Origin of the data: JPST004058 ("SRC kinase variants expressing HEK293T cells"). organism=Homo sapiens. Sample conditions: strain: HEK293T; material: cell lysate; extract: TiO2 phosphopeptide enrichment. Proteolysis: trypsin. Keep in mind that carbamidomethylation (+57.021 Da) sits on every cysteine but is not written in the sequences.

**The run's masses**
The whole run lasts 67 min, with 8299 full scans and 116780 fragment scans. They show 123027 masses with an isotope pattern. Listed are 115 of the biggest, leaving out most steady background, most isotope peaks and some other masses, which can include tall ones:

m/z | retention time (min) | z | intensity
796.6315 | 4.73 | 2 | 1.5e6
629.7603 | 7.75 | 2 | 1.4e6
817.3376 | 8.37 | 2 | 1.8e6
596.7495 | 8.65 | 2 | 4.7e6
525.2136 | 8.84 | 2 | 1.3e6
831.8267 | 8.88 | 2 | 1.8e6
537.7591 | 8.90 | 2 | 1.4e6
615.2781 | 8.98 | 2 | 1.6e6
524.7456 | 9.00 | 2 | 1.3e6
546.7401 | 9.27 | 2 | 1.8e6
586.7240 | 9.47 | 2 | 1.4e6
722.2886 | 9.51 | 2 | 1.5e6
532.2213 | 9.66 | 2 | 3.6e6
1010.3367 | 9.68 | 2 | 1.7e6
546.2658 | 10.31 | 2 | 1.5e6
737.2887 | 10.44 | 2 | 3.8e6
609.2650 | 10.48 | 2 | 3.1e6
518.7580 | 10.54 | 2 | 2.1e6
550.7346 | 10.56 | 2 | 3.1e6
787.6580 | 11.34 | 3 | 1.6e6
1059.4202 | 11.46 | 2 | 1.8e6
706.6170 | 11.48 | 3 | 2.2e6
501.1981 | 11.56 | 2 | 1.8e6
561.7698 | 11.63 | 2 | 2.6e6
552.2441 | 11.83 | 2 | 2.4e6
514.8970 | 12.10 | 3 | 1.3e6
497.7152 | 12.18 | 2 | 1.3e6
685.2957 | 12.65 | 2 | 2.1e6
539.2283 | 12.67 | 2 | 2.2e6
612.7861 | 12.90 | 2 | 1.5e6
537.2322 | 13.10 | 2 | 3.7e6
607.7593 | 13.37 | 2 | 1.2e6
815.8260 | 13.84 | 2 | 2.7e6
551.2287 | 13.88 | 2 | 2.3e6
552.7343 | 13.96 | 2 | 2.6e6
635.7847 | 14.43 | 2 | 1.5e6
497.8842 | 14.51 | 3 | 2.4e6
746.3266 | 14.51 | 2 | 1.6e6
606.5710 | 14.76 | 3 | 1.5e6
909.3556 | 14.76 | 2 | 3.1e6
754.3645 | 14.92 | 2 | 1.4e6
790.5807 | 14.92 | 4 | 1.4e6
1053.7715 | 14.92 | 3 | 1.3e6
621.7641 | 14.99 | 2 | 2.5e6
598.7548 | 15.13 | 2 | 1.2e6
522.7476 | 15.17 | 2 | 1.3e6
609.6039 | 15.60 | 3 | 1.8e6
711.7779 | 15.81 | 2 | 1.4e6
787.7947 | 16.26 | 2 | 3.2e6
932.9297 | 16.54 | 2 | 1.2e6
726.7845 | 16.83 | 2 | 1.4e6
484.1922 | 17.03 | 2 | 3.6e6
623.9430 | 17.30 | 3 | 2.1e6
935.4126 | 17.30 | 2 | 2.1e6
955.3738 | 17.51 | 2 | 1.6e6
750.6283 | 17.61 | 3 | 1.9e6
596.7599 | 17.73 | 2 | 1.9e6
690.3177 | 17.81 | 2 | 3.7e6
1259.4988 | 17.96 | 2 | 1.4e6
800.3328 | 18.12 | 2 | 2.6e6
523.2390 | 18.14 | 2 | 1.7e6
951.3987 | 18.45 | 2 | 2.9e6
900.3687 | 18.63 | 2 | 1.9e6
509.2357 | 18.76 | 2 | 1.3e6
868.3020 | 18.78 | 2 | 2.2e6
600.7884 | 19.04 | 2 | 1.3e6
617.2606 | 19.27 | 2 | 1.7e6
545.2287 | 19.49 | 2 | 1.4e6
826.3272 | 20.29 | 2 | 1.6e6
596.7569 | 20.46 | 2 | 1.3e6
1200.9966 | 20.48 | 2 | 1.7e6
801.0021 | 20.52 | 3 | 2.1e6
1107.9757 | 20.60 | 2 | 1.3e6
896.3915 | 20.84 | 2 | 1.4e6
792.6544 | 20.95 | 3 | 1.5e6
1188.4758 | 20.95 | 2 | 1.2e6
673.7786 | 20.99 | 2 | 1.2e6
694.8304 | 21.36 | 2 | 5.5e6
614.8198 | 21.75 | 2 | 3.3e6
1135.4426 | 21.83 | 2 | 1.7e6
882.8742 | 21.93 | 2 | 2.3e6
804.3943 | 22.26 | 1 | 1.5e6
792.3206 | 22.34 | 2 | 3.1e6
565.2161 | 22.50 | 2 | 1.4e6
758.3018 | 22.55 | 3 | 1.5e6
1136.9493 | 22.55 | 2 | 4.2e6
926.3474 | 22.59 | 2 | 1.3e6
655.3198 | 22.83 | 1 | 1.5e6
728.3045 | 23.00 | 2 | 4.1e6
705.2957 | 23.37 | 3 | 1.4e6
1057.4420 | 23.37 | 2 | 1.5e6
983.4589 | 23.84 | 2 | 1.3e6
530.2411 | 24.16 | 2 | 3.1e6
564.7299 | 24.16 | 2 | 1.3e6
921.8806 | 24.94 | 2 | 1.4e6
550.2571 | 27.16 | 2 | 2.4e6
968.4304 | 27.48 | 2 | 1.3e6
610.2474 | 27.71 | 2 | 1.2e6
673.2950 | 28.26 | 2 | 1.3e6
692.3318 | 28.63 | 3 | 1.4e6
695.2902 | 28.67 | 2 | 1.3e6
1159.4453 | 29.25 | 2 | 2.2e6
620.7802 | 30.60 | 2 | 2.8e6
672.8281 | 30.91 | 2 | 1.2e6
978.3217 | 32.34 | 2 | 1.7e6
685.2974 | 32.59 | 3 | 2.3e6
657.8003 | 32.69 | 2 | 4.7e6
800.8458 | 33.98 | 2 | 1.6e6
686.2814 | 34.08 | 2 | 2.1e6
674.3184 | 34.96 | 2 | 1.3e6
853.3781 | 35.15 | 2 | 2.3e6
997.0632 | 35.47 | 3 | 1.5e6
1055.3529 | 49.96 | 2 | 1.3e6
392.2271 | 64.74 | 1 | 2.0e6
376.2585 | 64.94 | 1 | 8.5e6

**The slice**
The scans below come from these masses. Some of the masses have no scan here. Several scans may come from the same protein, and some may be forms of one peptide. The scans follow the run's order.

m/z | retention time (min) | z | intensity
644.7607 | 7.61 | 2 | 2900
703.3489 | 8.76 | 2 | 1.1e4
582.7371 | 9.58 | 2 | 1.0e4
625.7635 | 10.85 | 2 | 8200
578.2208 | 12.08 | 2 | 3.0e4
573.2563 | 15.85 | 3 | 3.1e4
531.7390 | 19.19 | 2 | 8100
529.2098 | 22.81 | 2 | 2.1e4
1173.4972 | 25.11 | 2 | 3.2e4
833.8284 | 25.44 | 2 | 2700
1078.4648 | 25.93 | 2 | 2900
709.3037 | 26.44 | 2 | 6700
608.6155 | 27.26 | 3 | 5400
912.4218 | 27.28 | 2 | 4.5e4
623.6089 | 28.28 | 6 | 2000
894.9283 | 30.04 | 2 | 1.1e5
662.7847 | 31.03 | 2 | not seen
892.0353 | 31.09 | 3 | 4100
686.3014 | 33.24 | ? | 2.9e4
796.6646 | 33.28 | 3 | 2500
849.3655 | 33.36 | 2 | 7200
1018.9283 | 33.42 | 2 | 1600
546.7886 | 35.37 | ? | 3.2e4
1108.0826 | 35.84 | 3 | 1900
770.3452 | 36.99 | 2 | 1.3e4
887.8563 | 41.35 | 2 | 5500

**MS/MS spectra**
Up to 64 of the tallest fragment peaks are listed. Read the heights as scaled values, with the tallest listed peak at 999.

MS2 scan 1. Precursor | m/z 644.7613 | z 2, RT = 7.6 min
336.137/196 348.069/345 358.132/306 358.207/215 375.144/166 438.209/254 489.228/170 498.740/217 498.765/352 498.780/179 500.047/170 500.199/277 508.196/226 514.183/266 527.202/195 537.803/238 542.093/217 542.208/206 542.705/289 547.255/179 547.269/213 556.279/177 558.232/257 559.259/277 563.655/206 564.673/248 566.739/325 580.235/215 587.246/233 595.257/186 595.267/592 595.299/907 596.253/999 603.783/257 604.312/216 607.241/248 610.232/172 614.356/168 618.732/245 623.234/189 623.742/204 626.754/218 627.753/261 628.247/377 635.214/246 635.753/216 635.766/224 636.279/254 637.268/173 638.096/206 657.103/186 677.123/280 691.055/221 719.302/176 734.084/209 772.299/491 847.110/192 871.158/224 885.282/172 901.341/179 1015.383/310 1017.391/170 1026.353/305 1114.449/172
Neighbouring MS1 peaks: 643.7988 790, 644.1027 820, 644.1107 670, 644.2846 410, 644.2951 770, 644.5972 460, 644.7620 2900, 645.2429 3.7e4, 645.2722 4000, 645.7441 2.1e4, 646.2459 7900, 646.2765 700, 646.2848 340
First choice: SSVNEGSTY[+79.9663]HK [0.99]
Protein: Protein phosphatase 1 regulatory subunit 12A (PPP1R12A, O14974)
Annotation: 772.299: y_6, 628.247: y_4, 1015.383: y_8, 500.199: b_5-NH3, 508.196: y_8++, 635.753: prec-H2O++, 527.202: y_3, 901.341: y_7, 610.232: y_4-H2O, 1114.449: y_9

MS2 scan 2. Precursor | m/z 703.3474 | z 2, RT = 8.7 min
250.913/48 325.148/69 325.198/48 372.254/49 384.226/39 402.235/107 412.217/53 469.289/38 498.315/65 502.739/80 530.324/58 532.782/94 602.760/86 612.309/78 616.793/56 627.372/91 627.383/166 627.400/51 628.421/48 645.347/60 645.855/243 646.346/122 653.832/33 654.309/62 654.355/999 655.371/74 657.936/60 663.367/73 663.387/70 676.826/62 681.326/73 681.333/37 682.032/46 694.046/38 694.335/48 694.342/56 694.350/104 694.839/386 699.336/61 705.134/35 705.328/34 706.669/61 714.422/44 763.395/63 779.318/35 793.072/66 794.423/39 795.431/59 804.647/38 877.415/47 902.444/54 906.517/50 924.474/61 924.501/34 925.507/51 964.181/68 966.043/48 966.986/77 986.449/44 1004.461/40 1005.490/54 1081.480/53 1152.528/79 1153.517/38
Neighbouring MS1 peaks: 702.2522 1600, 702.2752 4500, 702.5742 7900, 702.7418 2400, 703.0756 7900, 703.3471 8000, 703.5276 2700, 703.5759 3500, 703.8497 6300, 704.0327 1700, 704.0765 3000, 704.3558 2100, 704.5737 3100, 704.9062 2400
First choice: RPATADS[+79.9663]PKPSAK [0.95]
Protein: Protein ENL (MLLT1, Q03111)
Annotation: 654.355: prec-H3PO4++, 694.839: prec-NH3++, 627.383: y_6, 402.235: y_4, 502.739: b_9++, 1152.528: y_11, 612.309: b_6, 530.324: y_5, 694.342: prec-H2O++, 616.793: y_12-NH3++, 1081.480: y_10, 325.198: b_3, 986.449: b_9-H2O, 1004.461: b_9, 384.226: y_4-H2O, 681.333: b_7-H3PO4, 779.318: b_7

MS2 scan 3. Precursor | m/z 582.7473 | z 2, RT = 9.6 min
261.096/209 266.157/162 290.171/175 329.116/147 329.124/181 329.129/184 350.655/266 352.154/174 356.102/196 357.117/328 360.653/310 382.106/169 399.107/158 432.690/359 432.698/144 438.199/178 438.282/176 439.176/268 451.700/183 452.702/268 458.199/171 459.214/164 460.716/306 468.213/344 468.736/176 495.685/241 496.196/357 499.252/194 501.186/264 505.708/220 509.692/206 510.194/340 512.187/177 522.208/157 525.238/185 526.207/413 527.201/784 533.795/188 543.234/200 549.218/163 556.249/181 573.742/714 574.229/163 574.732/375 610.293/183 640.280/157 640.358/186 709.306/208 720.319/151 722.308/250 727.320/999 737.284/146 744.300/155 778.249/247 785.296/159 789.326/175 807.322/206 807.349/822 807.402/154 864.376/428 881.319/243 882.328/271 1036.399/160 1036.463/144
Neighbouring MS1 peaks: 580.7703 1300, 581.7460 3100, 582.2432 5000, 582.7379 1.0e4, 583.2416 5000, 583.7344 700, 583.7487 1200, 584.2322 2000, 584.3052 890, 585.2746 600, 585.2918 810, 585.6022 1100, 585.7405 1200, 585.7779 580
First choice: NDAHSLY[+79.9663]HK [0.99]
Protein: Spermatogenesis-associated protein 2 (SPATA2, Q9UM82)
Annotation: 727.320: y_5, 527.201: y_3, 573.742: prec-H2O++, 864.376: y_6, 432.690: y_6++, 468.213: y_7++, 882.328: b_7 M+1, 881.319: b_7, 709.306: y_5-H2O, 509.692: b_8++, 574.229: prec-NH3++, 640.280: y_4

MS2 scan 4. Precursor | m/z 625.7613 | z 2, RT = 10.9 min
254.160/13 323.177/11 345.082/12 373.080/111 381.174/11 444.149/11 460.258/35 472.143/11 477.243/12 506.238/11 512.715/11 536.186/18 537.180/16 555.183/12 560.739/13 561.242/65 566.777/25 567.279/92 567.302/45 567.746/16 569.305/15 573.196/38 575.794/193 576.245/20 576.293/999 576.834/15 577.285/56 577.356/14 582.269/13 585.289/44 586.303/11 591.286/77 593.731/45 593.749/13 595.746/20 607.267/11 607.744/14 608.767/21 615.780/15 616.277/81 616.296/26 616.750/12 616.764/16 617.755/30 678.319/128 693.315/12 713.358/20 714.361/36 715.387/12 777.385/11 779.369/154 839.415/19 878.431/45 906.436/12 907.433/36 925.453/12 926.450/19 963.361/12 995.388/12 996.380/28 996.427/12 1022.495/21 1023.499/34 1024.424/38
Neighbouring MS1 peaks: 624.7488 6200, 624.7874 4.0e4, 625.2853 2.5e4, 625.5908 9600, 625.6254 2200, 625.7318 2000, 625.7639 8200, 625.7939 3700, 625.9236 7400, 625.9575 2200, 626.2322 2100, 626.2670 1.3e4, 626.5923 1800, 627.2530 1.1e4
First choice: Y[+79.9663]EVTSGGGGTSR [0.90]
Protein: Desmoplakin (DSP, P15924)
Annotation: 779.369: y_9, 678.319: y_8, 373.080: b_2, 591.286: y_7, 878.431: y_10, 573.196: b_4, 477.243: y_5, 555.183: b_4-H2O, 616.750: prec-H2O++, 345.082: a_2

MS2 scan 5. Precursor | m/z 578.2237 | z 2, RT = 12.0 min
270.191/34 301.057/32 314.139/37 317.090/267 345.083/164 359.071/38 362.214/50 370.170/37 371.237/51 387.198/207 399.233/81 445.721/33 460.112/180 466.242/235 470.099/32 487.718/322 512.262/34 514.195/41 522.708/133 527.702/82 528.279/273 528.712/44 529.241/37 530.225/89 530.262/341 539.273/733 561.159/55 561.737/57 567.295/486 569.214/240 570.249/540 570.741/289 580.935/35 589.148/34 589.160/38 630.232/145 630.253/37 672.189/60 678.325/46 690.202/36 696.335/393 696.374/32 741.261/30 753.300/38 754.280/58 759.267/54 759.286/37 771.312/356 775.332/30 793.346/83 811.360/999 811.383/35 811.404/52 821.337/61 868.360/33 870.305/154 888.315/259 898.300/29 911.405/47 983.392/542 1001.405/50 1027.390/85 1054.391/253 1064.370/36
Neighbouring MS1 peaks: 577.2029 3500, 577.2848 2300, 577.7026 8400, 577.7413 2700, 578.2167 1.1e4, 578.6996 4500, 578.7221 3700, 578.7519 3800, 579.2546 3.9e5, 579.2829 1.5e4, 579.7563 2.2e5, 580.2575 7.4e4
First choice: TY[+79.9663]DETYQR [0.99]
Protein: Protein phosphatase 1 regulatory subunit 12A (PPP1R12A, O14974)
Annotation: 811.360: y_6, 567.295: y_4, 696.335: y_5, 317.090: a_2, 1054.391: y_7, 569.214: prec-H2O++, 466.242: y_3, 460.112: b_3, 345.083: b_2, 793.346: y_6-H2O, 527.702: y_7++, 672.189: b_5-H2O, 561.159: a_4, 678.325: y_5-H2O, 589.160: b_4, 529.241: prec-H3PO4++, 690.202: b_5

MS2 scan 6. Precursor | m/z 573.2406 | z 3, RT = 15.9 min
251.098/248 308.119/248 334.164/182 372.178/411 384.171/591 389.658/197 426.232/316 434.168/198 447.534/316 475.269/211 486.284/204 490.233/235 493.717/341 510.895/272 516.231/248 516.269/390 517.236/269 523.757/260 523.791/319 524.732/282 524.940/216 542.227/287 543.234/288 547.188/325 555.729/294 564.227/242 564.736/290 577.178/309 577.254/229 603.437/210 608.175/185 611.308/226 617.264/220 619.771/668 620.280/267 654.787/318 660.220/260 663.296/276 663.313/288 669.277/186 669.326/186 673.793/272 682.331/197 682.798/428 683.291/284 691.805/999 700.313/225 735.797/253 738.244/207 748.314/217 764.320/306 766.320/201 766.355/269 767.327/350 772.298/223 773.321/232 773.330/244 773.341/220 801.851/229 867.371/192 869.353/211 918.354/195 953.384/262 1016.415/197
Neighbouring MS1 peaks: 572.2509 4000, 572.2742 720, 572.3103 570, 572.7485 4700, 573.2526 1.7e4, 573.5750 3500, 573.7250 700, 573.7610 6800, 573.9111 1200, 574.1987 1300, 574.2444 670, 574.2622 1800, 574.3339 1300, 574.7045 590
First choice: DGYGSPHHTPPY[+79.9663]GPR [0.99]
Protein: M-phase-specific PLK1-interacting protein (MPLKIP, Q8TAP9)
Annotation: 691.805: y_12++, 619.771: y_10++, 682.798: y_12-H2O++, 372.178: internal PHH, 493.717: y_8-H2O++, 654.787: y_11-NH3++, 764.320: y_13-H2O++, 564.736: b_11-H2O++, 683.291: y_12-NH3++, 663.296: y_11++, 308.119: a_3, 801.851: y_14++, 772.298: b_14++, 773.341: y_13++, 766.320: y_6, 867.371: y_7, 669.277: y_5

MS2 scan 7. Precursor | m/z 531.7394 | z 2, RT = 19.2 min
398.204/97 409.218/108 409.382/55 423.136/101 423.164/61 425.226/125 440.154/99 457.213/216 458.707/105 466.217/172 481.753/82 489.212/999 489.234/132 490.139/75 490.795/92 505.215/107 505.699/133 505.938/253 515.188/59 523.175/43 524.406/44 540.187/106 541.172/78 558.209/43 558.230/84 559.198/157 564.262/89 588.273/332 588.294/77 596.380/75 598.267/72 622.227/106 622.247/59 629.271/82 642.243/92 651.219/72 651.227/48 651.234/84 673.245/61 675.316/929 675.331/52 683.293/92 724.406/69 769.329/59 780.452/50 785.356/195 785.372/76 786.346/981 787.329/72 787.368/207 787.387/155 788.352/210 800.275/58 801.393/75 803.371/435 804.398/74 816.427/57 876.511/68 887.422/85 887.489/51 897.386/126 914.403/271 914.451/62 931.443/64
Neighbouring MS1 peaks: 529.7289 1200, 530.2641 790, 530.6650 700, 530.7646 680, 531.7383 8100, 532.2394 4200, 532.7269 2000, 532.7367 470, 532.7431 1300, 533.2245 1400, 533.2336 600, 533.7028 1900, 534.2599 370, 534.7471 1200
First choice: MQQSVY[+79.9663]VK [0.99]
Protein: Kinectin (KTN1, Q86UP2)
Annotation: 489.212: y_3, 786.346: y_6-NH3, 675.316: y_5, 803.371: y_6, 588.273: y_4, 914.403: y_7-NH3, 457.213: y_7-H2O++, 785.356: y_6-H2O, 466.217: y_7++, 931.443: y_7, 800.275: b_6-NH3

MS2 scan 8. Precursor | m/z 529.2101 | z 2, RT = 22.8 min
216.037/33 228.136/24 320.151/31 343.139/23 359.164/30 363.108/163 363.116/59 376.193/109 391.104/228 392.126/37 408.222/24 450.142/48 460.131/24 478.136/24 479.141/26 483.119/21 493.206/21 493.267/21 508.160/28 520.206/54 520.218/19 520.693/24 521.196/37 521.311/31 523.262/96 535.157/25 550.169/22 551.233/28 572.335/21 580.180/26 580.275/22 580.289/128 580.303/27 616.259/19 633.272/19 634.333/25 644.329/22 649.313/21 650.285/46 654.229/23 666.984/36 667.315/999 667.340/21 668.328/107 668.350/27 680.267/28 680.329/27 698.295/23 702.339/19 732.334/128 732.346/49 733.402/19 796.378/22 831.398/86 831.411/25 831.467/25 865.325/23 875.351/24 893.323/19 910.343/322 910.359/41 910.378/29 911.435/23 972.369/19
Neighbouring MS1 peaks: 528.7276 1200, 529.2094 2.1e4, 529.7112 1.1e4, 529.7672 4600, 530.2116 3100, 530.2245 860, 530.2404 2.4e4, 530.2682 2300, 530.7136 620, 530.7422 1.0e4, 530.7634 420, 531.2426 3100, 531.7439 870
First choice: FY[+79.9663]SGFNSR [0.99]
Protein: Polyadenylate-binding protein 2 (PABPN1, Q86U42) (or a close relative)
Annotation: 667.315: y_6, 910.343: y_7, 391.104: b_2, 363.108: a_2, 580.289: y_5, 376.193: y_3, 523.262: y_4, 520.206: prec-H2O++, 450.142: a_3, 650.285: y_6-NH3, 359.164: y_3-NH3, 535.157: b_4, 520.693: prec-NH3++, 478.136: b_3, 460.131: b_3-H2O, 893.323: y_7-NH3

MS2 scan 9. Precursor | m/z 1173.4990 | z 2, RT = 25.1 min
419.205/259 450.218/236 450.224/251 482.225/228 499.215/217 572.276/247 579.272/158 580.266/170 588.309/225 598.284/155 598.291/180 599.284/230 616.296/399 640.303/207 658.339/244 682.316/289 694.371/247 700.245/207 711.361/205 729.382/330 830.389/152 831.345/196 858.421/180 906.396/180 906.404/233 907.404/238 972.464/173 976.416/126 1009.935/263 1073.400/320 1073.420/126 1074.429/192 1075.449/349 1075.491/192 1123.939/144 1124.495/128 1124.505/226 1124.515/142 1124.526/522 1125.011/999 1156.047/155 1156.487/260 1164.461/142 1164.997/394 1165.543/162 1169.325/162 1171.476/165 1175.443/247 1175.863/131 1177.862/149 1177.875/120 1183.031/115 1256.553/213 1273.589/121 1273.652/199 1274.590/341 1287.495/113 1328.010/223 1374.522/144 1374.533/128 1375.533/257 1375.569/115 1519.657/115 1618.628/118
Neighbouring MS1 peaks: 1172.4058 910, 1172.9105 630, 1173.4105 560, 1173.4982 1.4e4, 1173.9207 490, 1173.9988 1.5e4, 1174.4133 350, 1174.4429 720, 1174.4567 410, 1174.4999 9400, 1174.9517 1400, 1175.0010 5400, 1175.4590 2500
First choice: AAGDTTVIENSDVS[+79.9663]PETESSEK [0.90]
Protein: Kinectin (KTN1, Q86UP2)
Annotation: 616.296: b_7, 1164.997: prec-NH3++, 729.382: b_8, 1073.400: y_9, 907.404: y_8 M+1, 450.218: y_4, 906.404: y_8, 1124.505: prec-H3PO4++, 499.215: b_6-H2O, 1256.553: b_13-NH3, 711.361: b_8-H2O, 858.421: b_9, 906.396: y_16-H2O++, 972.464: b_10, 579.272: y_5, 598.284: b_7-H2O, 1374.533: y_12, 1273.589: b_13, 1519.657: b_15-H2O, 1287.495: y_11

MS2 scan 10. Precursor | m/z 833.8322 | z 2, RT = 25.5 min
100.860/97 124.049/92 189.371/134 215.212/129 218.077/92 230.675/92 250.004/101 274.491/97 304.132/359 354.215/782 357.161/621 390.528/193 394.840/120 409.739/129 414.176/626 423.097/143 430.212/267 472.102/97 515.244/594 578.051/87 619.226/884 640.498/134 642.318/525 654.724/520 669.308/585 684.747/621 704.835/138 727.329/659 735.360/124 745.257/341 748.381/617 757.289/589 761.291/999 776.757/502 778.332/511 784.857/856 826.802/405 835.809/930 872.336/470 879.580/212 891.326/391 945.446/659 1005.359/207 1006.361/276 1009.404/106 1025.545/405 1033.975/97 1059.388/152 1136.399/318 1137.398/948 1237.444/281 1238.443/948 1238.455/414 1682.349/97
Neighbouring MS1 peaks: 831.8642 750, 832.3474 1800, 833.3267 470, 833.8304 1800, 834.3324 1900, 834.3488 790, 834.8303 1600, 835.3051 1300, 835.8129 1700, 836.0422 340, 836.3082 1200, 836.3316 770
First choice: GVAAMTMDEDY[+79.9663]QQK [0.90]
Protein: Intermembrane lipid transfer protein VPS13A (VPS13A, Q96RL7)
Annotation: 761.291: y_5, 619.226: y_9++, 684.747: y_10++, 1238.455: y_9 M+1, 1136.399: y_8, 1237.444: y_9, 430.212: b_5, 1005.359: y_7

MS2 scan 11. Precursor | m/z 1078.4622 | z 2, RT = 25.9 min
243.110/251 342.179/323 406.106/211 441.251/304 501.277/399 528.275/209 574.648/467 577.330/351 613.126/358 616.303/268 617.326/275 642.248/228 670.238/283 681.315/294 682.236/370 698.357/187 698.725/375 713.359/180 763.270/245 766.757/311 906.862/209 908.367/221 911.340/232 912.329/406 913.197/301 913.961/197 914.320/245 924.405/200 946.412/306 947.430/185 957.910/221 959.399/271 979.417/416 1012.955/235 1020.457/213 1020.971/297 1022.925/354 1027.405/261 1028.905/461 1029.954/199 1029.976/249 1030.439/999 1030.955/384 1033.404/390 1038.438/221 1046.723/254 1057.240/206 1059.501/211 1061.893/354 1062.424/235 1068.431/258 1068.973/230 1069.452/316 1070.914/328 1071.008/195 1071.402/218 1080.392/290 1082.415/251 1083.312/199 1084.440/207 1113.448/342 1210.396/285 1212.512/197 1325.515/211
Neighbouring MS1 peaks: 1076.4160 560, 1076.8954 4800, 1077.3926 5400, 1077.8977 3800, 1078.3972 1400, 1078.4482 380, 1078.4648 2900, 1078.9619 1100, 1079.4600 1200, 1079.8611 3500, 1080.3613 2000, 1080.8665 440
First choice: NQVVSS[+79.9663]TNGELNTDDPTAGR with an M+1 precursor [0.20]; NQVVSST[+79.9663]NGELNTDDPTAGR with an M+1 precursor [0.15]; NQVVSSTN[+0.9840]GELNT[+79.9663]DDPTAGR [0.10]
Protein: Isoform 3 of Casein kinase I isoform gamma-3 (CSNK1G3, Q9Y6M4-3) (or a close relative), if the peptide is right
Annotation (first sequence): 501.277: y_5, 342.179: b_3, 1069.452: prec-NH3++, 946.412: y_9, 441.251: b_4, 616.303: y_6, 243.110: b_2, 1068.973: prec-H2O++, 1059.501: y_10, 528.275: b_5, 698.357: b_7-H3PO4

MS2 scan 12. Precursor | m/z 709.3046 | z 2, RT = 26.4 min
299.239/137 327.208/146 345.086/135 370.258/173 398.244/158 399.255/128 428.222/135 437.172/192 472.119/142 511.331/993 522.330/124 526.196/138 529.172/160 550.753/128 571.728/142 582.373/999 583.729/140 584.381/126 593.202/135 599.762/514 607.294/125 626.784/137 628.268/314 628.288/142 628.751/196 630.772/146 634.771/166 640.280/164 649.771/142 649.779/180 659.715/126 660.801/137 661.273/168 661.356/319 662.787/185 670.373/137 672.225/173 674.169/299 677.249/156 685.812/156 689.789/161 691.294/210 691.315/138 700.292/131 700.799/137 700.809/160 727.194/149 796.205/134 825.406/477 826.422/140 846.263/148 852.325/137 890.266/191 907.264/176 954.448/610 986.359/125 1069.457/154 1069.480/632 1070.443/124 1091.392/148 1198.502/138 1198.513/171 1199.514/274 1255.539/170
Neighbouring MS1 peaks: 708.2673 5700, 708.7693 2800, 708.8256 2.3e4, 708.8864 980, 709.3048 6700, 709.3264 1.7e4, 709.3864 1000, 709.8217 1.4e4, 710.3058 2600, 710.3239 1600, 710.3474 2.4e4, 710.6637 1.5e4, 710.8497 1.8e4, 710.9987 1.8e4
First choice: RGIAIAY[+79.9663]EDEGSG [0.99]
Protein: 2-(3-amino-3-carboxypropyl)histidine synthase subunit 2 (DPH2, Q9BQC3)
Annotation: 582.373: b_6, 511.331: b_5, 1069.480: b_9, 954.448: b_8, 599.762: b_10++, 825.406: b_7, 628.268: b_11++, 662.787: b_12-H2O++, 907.264: y_8, 370.258: a_4, 1198.513: b_10, 1255.539: b_11, 398.244: b_4, 1091.392: y_10, 327.208: b_3, 700.799: prec-NH3++, 593.202: y_6, 700.292: prec-H2O++

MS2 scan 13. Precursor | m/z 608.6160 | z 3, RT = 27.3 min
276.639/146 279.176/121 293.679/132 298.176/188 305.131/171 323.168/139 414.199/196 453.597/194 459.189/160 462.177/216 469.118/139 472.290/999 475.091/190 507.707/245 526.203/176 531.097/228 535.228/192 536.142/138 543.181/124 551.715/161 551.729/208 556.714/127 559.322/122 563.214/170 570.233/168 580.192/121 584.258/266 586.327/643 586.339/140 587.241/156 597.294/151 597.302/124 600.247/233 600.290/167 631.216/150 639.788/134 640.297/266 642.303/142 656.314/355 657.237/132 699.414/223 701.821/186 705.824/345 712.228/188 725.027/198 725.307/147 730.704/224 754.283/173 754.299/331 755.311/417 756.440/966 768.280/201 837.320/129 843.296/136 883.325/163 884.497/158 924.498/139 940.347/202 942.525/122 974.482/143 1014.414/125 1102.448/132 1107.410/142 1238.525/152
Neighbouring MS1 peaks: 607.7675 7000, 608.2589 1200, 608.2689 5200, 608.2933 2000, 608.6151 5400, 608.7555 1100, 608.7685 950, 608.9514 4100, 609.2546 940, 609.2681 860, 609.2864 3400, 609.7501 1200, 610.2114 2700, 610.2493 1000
First choice: PQTSPEY[+79.9663]GQGINPISR [0.99]
Protein: Double-stranded RNA-binding protein Staufen homolog 1 (STAU1, O95793)
Annotation: 472.290: y_4, 756.440: y_7, 586.327: y_5, 705.824: y_12++, 584.258: y_10-NH3++, 640.297: b_6, 699.414: y_6, 940.347: b_8, 414.199: b_4, 298.176: internal PIS, 883.325: b_7, 884.497: y_8, 1238.525: b_11, 1107.410: b_10-H2O, 924.498: y_9-NH3

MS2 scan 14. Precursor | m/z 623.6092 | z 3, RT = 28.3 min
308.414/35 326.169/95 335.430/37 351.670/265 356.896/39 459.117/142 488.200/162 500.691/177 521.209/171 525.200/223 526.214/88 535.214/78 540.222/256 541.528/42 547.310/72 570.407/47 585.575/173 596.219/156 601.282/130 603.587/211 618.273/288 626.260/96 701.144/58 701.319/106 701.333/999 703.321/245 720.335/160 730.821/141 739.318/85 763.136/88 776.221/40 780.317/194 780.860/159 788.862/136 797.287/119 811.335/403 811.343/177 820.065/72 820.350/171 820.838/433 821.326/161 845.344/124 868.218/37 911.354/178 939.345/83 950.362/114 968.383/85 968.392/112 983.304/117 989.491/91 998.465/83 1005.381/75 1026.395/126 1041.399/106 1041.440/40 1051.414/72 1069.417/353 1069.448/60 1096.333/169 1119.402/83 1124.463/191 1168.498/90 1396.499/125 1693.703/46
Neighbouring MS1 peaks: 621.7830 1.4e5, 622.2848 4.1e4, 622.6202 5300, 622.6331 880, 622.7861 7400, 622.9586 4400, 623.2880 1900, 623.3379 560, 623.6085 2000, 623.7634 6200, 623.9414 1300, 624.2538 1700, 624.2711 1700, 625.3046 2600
First choice: TKPPEGY[+79.9663]DTVTLY[+79.9663]PK [0.85]
Protein: PDZ and LIM domain protein 3 (PDLIM3, Q53GG5)
Annotation: 701.333: y_5, 811.335: y_13-H2O++, 1069.417: b_9, 820.350: y_13++, 950.362: b_8-H2O, 626.260: b_11-H2O++, 1168.498: b_10, 526.214: b_9-H2O++, 968.383: b_8, 998.465: y_8-H2O, 535.214: b_9++, 1051.414: b_9-H2O, 1041.440: a_9

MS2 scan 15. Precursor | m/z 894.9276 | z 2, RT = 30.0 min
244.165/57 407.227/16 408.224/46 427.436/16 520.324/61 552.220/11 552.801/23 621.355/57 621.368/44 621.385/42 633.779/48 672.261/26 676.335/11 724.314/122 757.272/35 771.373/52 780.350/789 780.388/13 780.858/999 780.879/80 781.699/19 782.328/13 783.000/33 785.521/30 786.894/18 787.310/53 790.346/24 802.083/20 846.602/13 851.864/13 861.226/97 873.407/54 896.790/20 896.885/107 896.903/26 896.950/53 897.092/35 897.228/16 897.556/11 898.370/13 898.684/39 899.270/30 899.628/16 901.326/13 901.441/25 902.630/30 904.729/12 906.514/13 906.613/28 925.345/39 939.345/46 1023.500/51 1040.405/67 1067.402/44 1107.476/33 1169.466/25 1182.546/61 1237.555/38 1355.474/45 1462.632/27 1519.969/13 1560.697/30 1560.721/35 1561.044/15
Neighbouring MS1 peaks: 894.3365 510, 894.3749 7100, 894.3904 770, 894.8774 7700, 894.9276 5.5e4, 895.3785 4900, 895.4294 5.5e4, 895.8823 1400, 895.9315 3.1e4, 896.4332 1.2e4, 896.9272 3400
First choice: TKPPEGYDT[+79.9663]VTLYPK [0.55]; TKPPEGY[+79.9663]DTVTLYPK [0.30]
Protein: PDZ and LIM domain protein 3 (PDLIM3, Q53GG5)
Annotation (first sequence): 780.858: y_13++ M+1, 780.350: y_13++, 244.165: y_2, 621.355: y_5, 1462.632: y_12, 901.441: y_7, 407.227: y_3

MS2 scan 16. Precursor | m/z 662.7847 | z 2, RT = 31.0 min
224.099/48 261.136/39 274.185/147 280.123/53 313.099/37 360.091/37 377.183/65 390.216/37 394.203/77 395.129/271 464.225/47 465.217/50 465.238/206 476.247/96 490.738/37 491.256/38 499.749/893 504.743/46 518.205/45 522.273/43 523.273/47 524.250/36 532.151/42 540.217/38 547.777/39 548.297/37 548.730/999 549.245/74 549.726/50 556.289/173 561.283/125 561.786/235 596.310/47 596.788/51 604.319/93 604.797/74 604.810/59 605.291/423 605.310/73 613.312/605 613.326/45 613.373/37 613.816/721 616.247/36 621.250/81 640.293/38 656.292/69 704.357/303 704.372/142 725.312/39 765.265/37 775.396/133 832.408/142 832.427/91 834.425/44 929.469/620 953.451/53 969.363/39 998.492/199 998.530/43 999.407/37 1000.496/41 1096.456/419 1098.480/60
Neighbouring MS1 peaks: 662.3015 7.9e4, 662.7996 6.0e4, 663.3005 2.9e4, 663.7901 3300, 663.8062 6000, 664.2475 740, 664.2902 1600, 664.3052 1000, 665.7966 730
First choice: no peptide assigned

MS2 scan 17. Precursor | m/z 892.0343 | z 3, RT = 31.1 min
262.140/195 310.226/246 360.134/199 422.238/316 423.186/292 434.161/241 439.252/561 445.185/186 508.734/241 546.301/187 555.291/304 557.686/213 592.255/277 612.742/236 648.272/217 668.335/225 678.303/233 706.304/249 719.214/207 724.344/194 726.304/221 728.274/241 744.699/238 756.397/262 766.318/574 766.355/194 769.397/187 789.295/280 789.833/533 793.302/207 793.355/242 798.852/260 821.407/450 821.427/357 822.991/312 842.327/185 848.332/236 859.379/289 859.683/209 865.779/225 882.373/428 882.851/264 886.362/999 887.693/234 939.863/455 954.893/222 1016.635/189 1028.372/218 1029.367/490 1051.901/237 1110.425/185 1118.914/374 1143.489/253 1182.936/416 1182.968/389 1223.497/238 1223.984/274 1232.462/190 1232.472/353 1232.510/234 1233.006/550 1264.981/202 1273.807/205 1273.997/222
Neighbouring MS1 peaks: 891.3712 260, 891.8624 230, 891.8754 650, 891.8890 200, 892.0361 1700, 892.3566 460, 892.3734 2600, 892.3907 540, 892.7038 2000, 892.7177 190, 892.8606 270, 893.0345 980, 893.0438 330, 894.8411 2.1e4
First choice: PLVEDNEEESCY[+79.9663]ILHSSSNEDK [0.55]; PLVEDNEEES[+79.9663]CYILHSSSNEDK [0.10]
Protein: InaD-like protein (PATJ, Q8NI35), if the peptide is right
Annotation (first sequence): 886.362: prec-NH3+++, 766.318: y_7, 439.252: b_4, 1182.936: y_19++, 1232.472: y_20++, 859.379: prec-H3PO4+++, 592.255: y_5, 508.734: y_9++, 1051.901: y_17-H2O++, 954.893: b_15++, 859.683: y_21+++, 262.140: y_2

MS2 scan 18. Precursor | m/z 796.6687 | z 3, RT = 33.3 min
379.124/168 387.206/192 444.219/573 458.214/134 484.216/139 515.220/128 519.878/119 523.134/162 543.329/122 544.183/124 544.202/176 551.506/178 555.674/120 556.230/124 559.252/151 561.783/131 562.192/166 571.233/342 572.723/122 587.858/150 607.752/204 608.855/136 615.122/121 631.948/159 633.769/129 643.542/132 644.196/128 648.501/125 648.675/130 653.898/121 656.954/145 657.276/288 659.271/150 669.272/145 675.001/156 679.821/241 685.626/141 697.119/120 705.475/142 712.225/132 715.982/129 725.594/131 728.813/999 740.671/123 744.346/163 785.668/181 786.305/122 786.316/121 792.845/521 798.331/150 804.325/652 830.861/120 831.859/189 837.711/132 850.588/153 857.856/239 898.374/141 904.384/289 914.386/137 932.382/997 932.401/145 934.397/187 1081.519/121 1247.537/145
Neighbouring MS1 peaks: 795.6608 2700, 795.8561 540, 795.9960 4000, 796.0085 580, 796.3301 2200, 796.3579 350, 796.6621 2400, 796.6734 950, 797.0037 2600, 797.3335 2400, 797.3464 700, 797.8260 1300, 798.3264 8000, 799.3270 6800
First choice: EESSELEQPFAQDT[+79.9663]SSVGPDR [0.40]; EESSELEQPFAQDTS[+79.9663]SVGPDR [0.30]; EESSELEQPFAQDTSS[+79.9663]VGPDR [0.20]
Protein: Scaffold attachment factor B1 (SAFB, Q15424) (or a close relative)
Annotation (first sequence): 728.813: y_13++, 932.382: b_8, 804.325: b_7, 444.219: y_4, 792.845: y_14++, 571.233: y_10++, 657.276: b_6-H2O, 679.821: y_13-H3PO4++, 387.206: y_3, 562.192: b_5, 559.252: internal PFAQD, 1247.537: b_11, 898.374: y_8, 914.386: b_8-H2O, 458.214: y_9-H3PO4++, 544.183: b_5-H2O, 786.316: b_7-H2O

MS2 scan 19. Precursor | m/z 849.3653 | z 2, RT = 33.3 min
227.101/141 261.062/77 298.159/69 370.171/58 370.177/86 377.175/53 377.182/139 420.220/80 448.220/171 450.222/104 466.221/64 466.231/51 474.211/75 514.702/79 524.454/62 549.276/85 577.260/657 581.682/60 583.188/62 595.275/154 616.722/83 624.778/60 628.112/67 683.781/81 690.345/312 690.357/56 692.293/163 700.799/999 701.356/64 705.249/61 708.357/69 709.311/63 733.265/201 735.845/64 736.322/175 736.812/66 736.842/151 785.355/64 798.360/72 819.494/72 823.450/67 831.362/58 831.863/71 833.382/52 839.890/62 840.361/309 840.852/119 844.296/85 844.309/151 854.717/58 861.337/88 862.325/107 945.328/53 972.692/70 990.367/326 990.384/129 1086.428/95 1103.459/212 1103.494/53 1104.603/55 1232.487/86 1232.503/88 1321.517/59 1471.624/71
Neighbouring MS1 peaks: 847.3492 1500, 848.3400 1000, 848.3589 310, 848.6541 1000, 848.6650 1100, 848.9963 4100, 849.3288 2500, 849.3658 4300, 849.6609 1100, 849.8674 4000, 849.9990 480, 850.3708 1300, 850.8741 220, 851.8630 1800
First choice: EPAPAEIEQEY[+79.9663]WR [0.99]
Protein: Protein Jumonji (JARID2, Q92833)
Annotation: 700.799: y_10++, 577.260: b_6-H2O, 990.367: y_6, 690.345: b_7-H2O, 840.361: prec-H2O++, 1103.459: y_7, 733.265: y_4, 736.322: y_11++, 448.220: b_5-H2O, 692.293: y_10-NH3++, 595.275: b_6, 844.309: y_5-NH3, 227.101: b_2, 377.182: b_4-H2O, 840.852: prec-NH3++, 1086.428: y_7-NH3, 861.337: y_5, 1232.503: y_8, 1471.624: y_11, 708.357: b_7, 466.231: b_5

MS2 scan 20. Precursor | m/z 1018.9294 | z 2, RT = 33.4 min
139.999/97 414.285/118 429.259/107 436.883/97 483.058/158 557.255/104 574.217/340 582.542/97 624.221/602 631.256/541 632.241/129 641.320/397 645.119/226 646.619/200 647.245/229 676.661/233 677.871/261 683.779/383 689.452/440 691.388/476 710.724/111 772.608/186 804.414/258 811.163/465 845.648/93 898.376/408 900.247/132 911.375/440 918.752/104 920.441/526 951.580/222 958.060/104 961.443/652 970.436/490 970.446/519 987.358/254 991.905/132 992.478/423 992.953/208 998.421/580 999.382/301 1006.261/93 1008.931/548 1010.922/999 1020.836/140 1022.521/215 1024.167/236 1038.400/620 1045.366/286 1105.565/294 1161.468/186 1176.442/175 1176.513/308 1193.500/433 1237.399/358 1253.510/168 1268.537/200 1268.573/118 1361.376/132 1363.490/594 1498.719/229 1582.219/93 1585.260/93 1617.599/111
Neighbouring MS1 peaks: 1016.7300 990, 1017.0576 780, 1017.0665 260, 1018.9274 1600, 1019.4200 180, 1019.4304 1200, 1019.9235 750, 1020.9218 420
First choice: S[+79.9663]STEGSESSIMGNSIDTVR [0.35]; SSTEGSES[+79.9663]SIMGNSIDTVR [0.10]; SSTEGS[+79.9663]ESSIMGNSIDTVR [0.05]
Protein: Centrosomal protein of 97 kDa (CEP97, Q8IW35), if the peptide is right
Annotation (first sequence): 992.478: y_9, 1105.565: y_10, 1045.366: b_10, 804.414: y_7

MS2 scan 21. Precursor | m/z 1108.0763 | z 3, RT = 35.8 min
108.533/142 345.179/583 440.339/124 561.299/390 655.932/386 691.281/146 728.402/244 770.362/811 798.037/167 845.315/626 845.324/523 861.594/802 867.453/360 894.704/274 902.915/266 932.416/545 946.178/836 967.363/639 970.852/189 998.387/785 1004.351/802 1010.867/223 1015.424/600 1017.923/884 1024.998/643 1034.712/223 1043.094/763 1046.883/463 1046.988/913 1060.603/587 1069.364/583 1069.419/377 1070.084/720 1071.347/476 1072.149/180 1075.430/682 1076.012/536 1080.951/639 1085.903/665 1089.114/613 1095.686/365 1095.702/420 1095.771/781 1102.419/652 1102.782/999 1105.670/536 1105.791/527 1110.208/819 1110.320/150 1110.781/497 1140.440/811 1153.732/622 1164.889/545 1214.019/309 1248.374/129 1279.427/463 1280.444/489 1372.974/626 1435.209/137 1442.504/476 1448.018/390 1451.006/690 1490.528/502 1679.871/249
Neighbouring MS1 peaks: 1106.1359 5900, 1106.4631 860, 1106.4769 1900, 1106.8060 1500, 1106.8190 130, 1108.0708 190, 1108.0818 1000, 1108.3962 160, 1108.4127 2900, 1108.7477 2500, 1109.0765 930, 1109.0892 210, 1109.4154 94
First choice: STGVSFWTQDSDENEQEQQS[+79.9663]DTEEGS[+79.9663]NK [0.35]; STGVSFWTQDSDENEQEQQSDT[+79.9663]EEGS[+79.9663]NK [0.10]; STGVSFWTQDSDENEQEQQS[+79.9663]DT[+79.9663]EEGSNK [0.05]
Protein: Protein phosphatase 1 regulatory subunit 12A (PPP1R12A, O14974), if the peptide is right
Annotation (first sequence): 1075.430: prec-H3PO4+++, 1102.419: prec-NH3+++, 345.179: b_4, 1164.889: y_19++, 1279.427: y_21++

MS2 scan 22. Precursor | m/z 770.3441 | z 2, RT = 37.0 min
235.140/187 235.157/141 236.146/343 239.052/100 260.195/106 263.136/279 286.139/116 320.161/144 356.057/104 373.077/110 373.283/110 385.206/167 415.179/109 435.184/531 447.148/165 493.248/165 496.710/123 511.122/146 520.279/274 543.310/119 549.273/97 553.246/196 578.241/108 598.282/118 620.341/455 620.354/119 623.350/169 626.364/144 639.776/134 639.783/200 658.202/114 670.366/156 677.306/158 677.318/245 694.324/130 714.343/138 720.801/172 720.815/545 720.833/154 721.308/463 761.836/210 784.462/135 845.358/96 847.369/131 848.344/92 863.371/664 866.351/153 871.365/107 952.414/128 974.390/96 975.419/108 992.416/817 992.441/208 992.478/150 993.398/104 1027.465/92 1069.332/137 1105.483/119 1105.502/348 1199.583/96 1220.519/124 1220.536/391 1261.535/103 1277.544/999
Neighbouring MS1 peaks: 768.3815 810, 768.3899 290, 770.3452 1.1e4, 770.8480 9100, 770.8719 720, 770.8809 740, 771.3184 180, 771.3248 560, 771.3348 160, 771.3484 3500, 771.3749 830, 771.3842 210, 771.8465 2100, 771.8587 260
First choice: VYGDIEY[+79.9663]CSIIK [0.99]
Protein: RNA-binding protein 45 (RBM45, Q8IUH3)
Annotation: 1277.544: y_10, 992.416: y_7, 863.371: y_6, 720.815: y_11++, 435.184: b_4, 620.341: y_5, 1105.502: y_8, 263.136: b_2, 677.318: b_6, 761.836: prec-NH3++, 553.246: y_8++, 235.140: a_2, 320.161: b_3, 1220.519: y_9, 496.710: y_7++, 286.139: internal GDI, 373.077: internal EY[+79.9663], 373.283: y_3, 415.179: internal GDIE, 260.195: y_2, 845.358: y_6-H2O, 974.390: y_7-H2O

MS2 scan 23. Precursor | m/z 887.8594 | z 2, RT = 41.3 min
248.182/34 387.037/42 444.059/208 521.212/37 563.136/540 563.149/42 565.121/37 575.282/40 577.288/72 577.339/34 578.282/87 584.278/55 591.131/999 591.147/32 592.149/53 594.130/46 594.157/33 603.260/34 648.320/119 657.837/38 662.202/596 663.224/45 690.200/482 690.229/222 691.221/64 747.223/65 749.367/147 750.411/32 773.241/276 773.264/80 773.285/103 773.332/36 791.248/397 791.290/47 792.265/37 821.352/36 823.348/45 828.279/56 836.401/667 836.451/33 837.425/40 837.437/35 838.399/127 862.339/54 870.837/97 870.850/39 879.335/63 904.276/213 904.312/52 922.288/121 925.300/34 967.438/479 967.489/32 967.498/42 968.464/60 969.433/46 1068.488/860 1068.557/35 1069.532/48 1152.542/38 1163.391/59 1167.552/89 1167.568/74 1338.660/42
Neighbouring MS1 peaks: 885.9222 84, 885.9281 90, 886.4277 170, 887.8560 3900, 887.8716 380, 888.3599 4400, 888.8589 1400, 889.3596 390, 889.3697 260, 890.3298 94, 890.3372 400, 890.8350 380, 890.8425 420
First choice: CY[+79.9663]GFVTMSTAEEATK [0.99]
Protein: Scaffold attachment factor B1 (SAFB, Q15424)
Annotation: 1068.488: y_10, 836.401: y_8, 967.438: y_9, 749.367: y_7, 648.320: y_6, 1167.552: y_11, 577.288: y_5, 879.335: prec-NH3++, 584.278: y_11++, 575.282: y_11-H2O++

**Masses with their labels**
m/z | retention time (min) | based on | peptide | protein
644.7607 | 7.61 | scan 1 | SSVNEGSTY[+79.9663]HK | PPP1R12A
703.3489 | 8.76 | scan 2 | RPATADS[+79.9663]PKPSAK | MLLT1
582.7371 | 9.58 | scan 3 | NDAHSLY[+79.9663]HK | SPATA2
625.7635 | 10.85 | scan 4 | Y[+79.9663]EVTSGGGGTSR | DSP
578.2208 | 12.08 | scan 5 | TY[+79.9663]DETYQR | PPP1R12A
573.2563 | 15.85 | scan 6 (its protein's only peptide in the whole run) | DGYGSPHHTPPY[+79.9663]GPR | MPLKIP (rests on one peptide)
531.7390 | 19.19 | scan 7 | MQQSVY[+79.9663]VK | KTN1
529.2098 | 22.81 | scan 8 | FY[+79.9663]SGFNSR | PABPN1 (or a close relative)
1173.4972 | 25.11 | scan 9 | AAGDTTVIENSDVS[+79.9663]PETESSEK | KTN1
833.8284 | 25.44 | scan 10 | GVAAMTMDEDY[+79.9663]QQK | VPS13A
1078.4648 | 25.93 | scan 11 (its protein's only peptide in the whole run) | NQVVSS[+79.9663]TNGELNTDDPTAGR with an M+1 precursor (only a guess) | CSNK1G3 (or a close relative), if the peptide is right (rests on one peptide)
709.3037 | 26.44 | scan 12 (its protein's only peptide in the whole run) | RGIAIAY[+79.9663]EDEGSG | DPH2 (rests on one peptide)
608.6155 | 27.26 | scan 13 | PQTSPEY[+79.9663]GQGINPISR | STAU1
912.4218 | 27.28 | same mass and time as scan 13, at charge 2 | PQTSPEY[+79.9663]GQGINPISR | STAU1
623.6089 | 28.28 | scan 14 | TKPPEGY[+79.9663]DTVTLY[+79.9663]PK | PDLIM3
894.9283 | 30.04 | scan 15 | TKPPEGYDT[+79.9663]VTLYPK (site uncertain) | PDLIM3
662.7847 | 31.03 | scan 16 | unknown | -
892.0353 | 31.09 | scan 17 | PLVEDNEEESCY[+79.9663]ILHSSSNEDK (uncertain) | PATJ, if the peptide is right
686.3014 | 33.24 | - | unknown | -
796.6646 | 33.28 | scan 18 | EESSELEQPFAQDT[+79.9663]SSVGPDR (site uncertain) | SAFB (or a close relative)
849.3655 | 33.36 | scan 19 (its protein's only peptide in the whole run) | EPAPAEIEQEY[+79.9663]WR | JARID2 (rests on one peptide)
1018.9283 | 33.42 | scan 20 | S[+79.9663]STEGSESSIMGNSIDTVR (only a guess) | CEP97, if the peptide is right
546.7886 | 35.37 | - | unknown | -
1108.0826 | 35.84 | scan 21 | STGVSFWTQDSDENEQEQQS[+79.9663]DTEEGS[+79.9663]NK (only a guess) | PPP1R12A, if the peptide is right
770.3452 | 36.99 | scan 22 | VYGDIEY[+79.9663]CSIIK | RBM45
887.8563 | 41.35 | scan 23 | CY[+79.9663]GFVTMSTAEEATK | SAFB

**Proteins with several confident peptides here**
- Scans 1 and 5: 2 peptides of Protein phosphatase 1 regulatory subunit 12A (PPP1R12A, O14974). These scans cover residues 541-551 and 761-768 of its 1030 residues. Scan 21 may belong here too.
- Scans 7 and 9: 2 peptides of Kinectin (KTN1, Q86UP2). These scans cover residues 671-678 and 1300-1321 of its 1357 residues.
- Scans 18 and 23: 2 peptides of Scaffold attachment factor B1 (SAFB, Q15424). These scans cover residues 232-252 and 448-462 of its 915 residues. 1 of the peptides could also come from a close relative.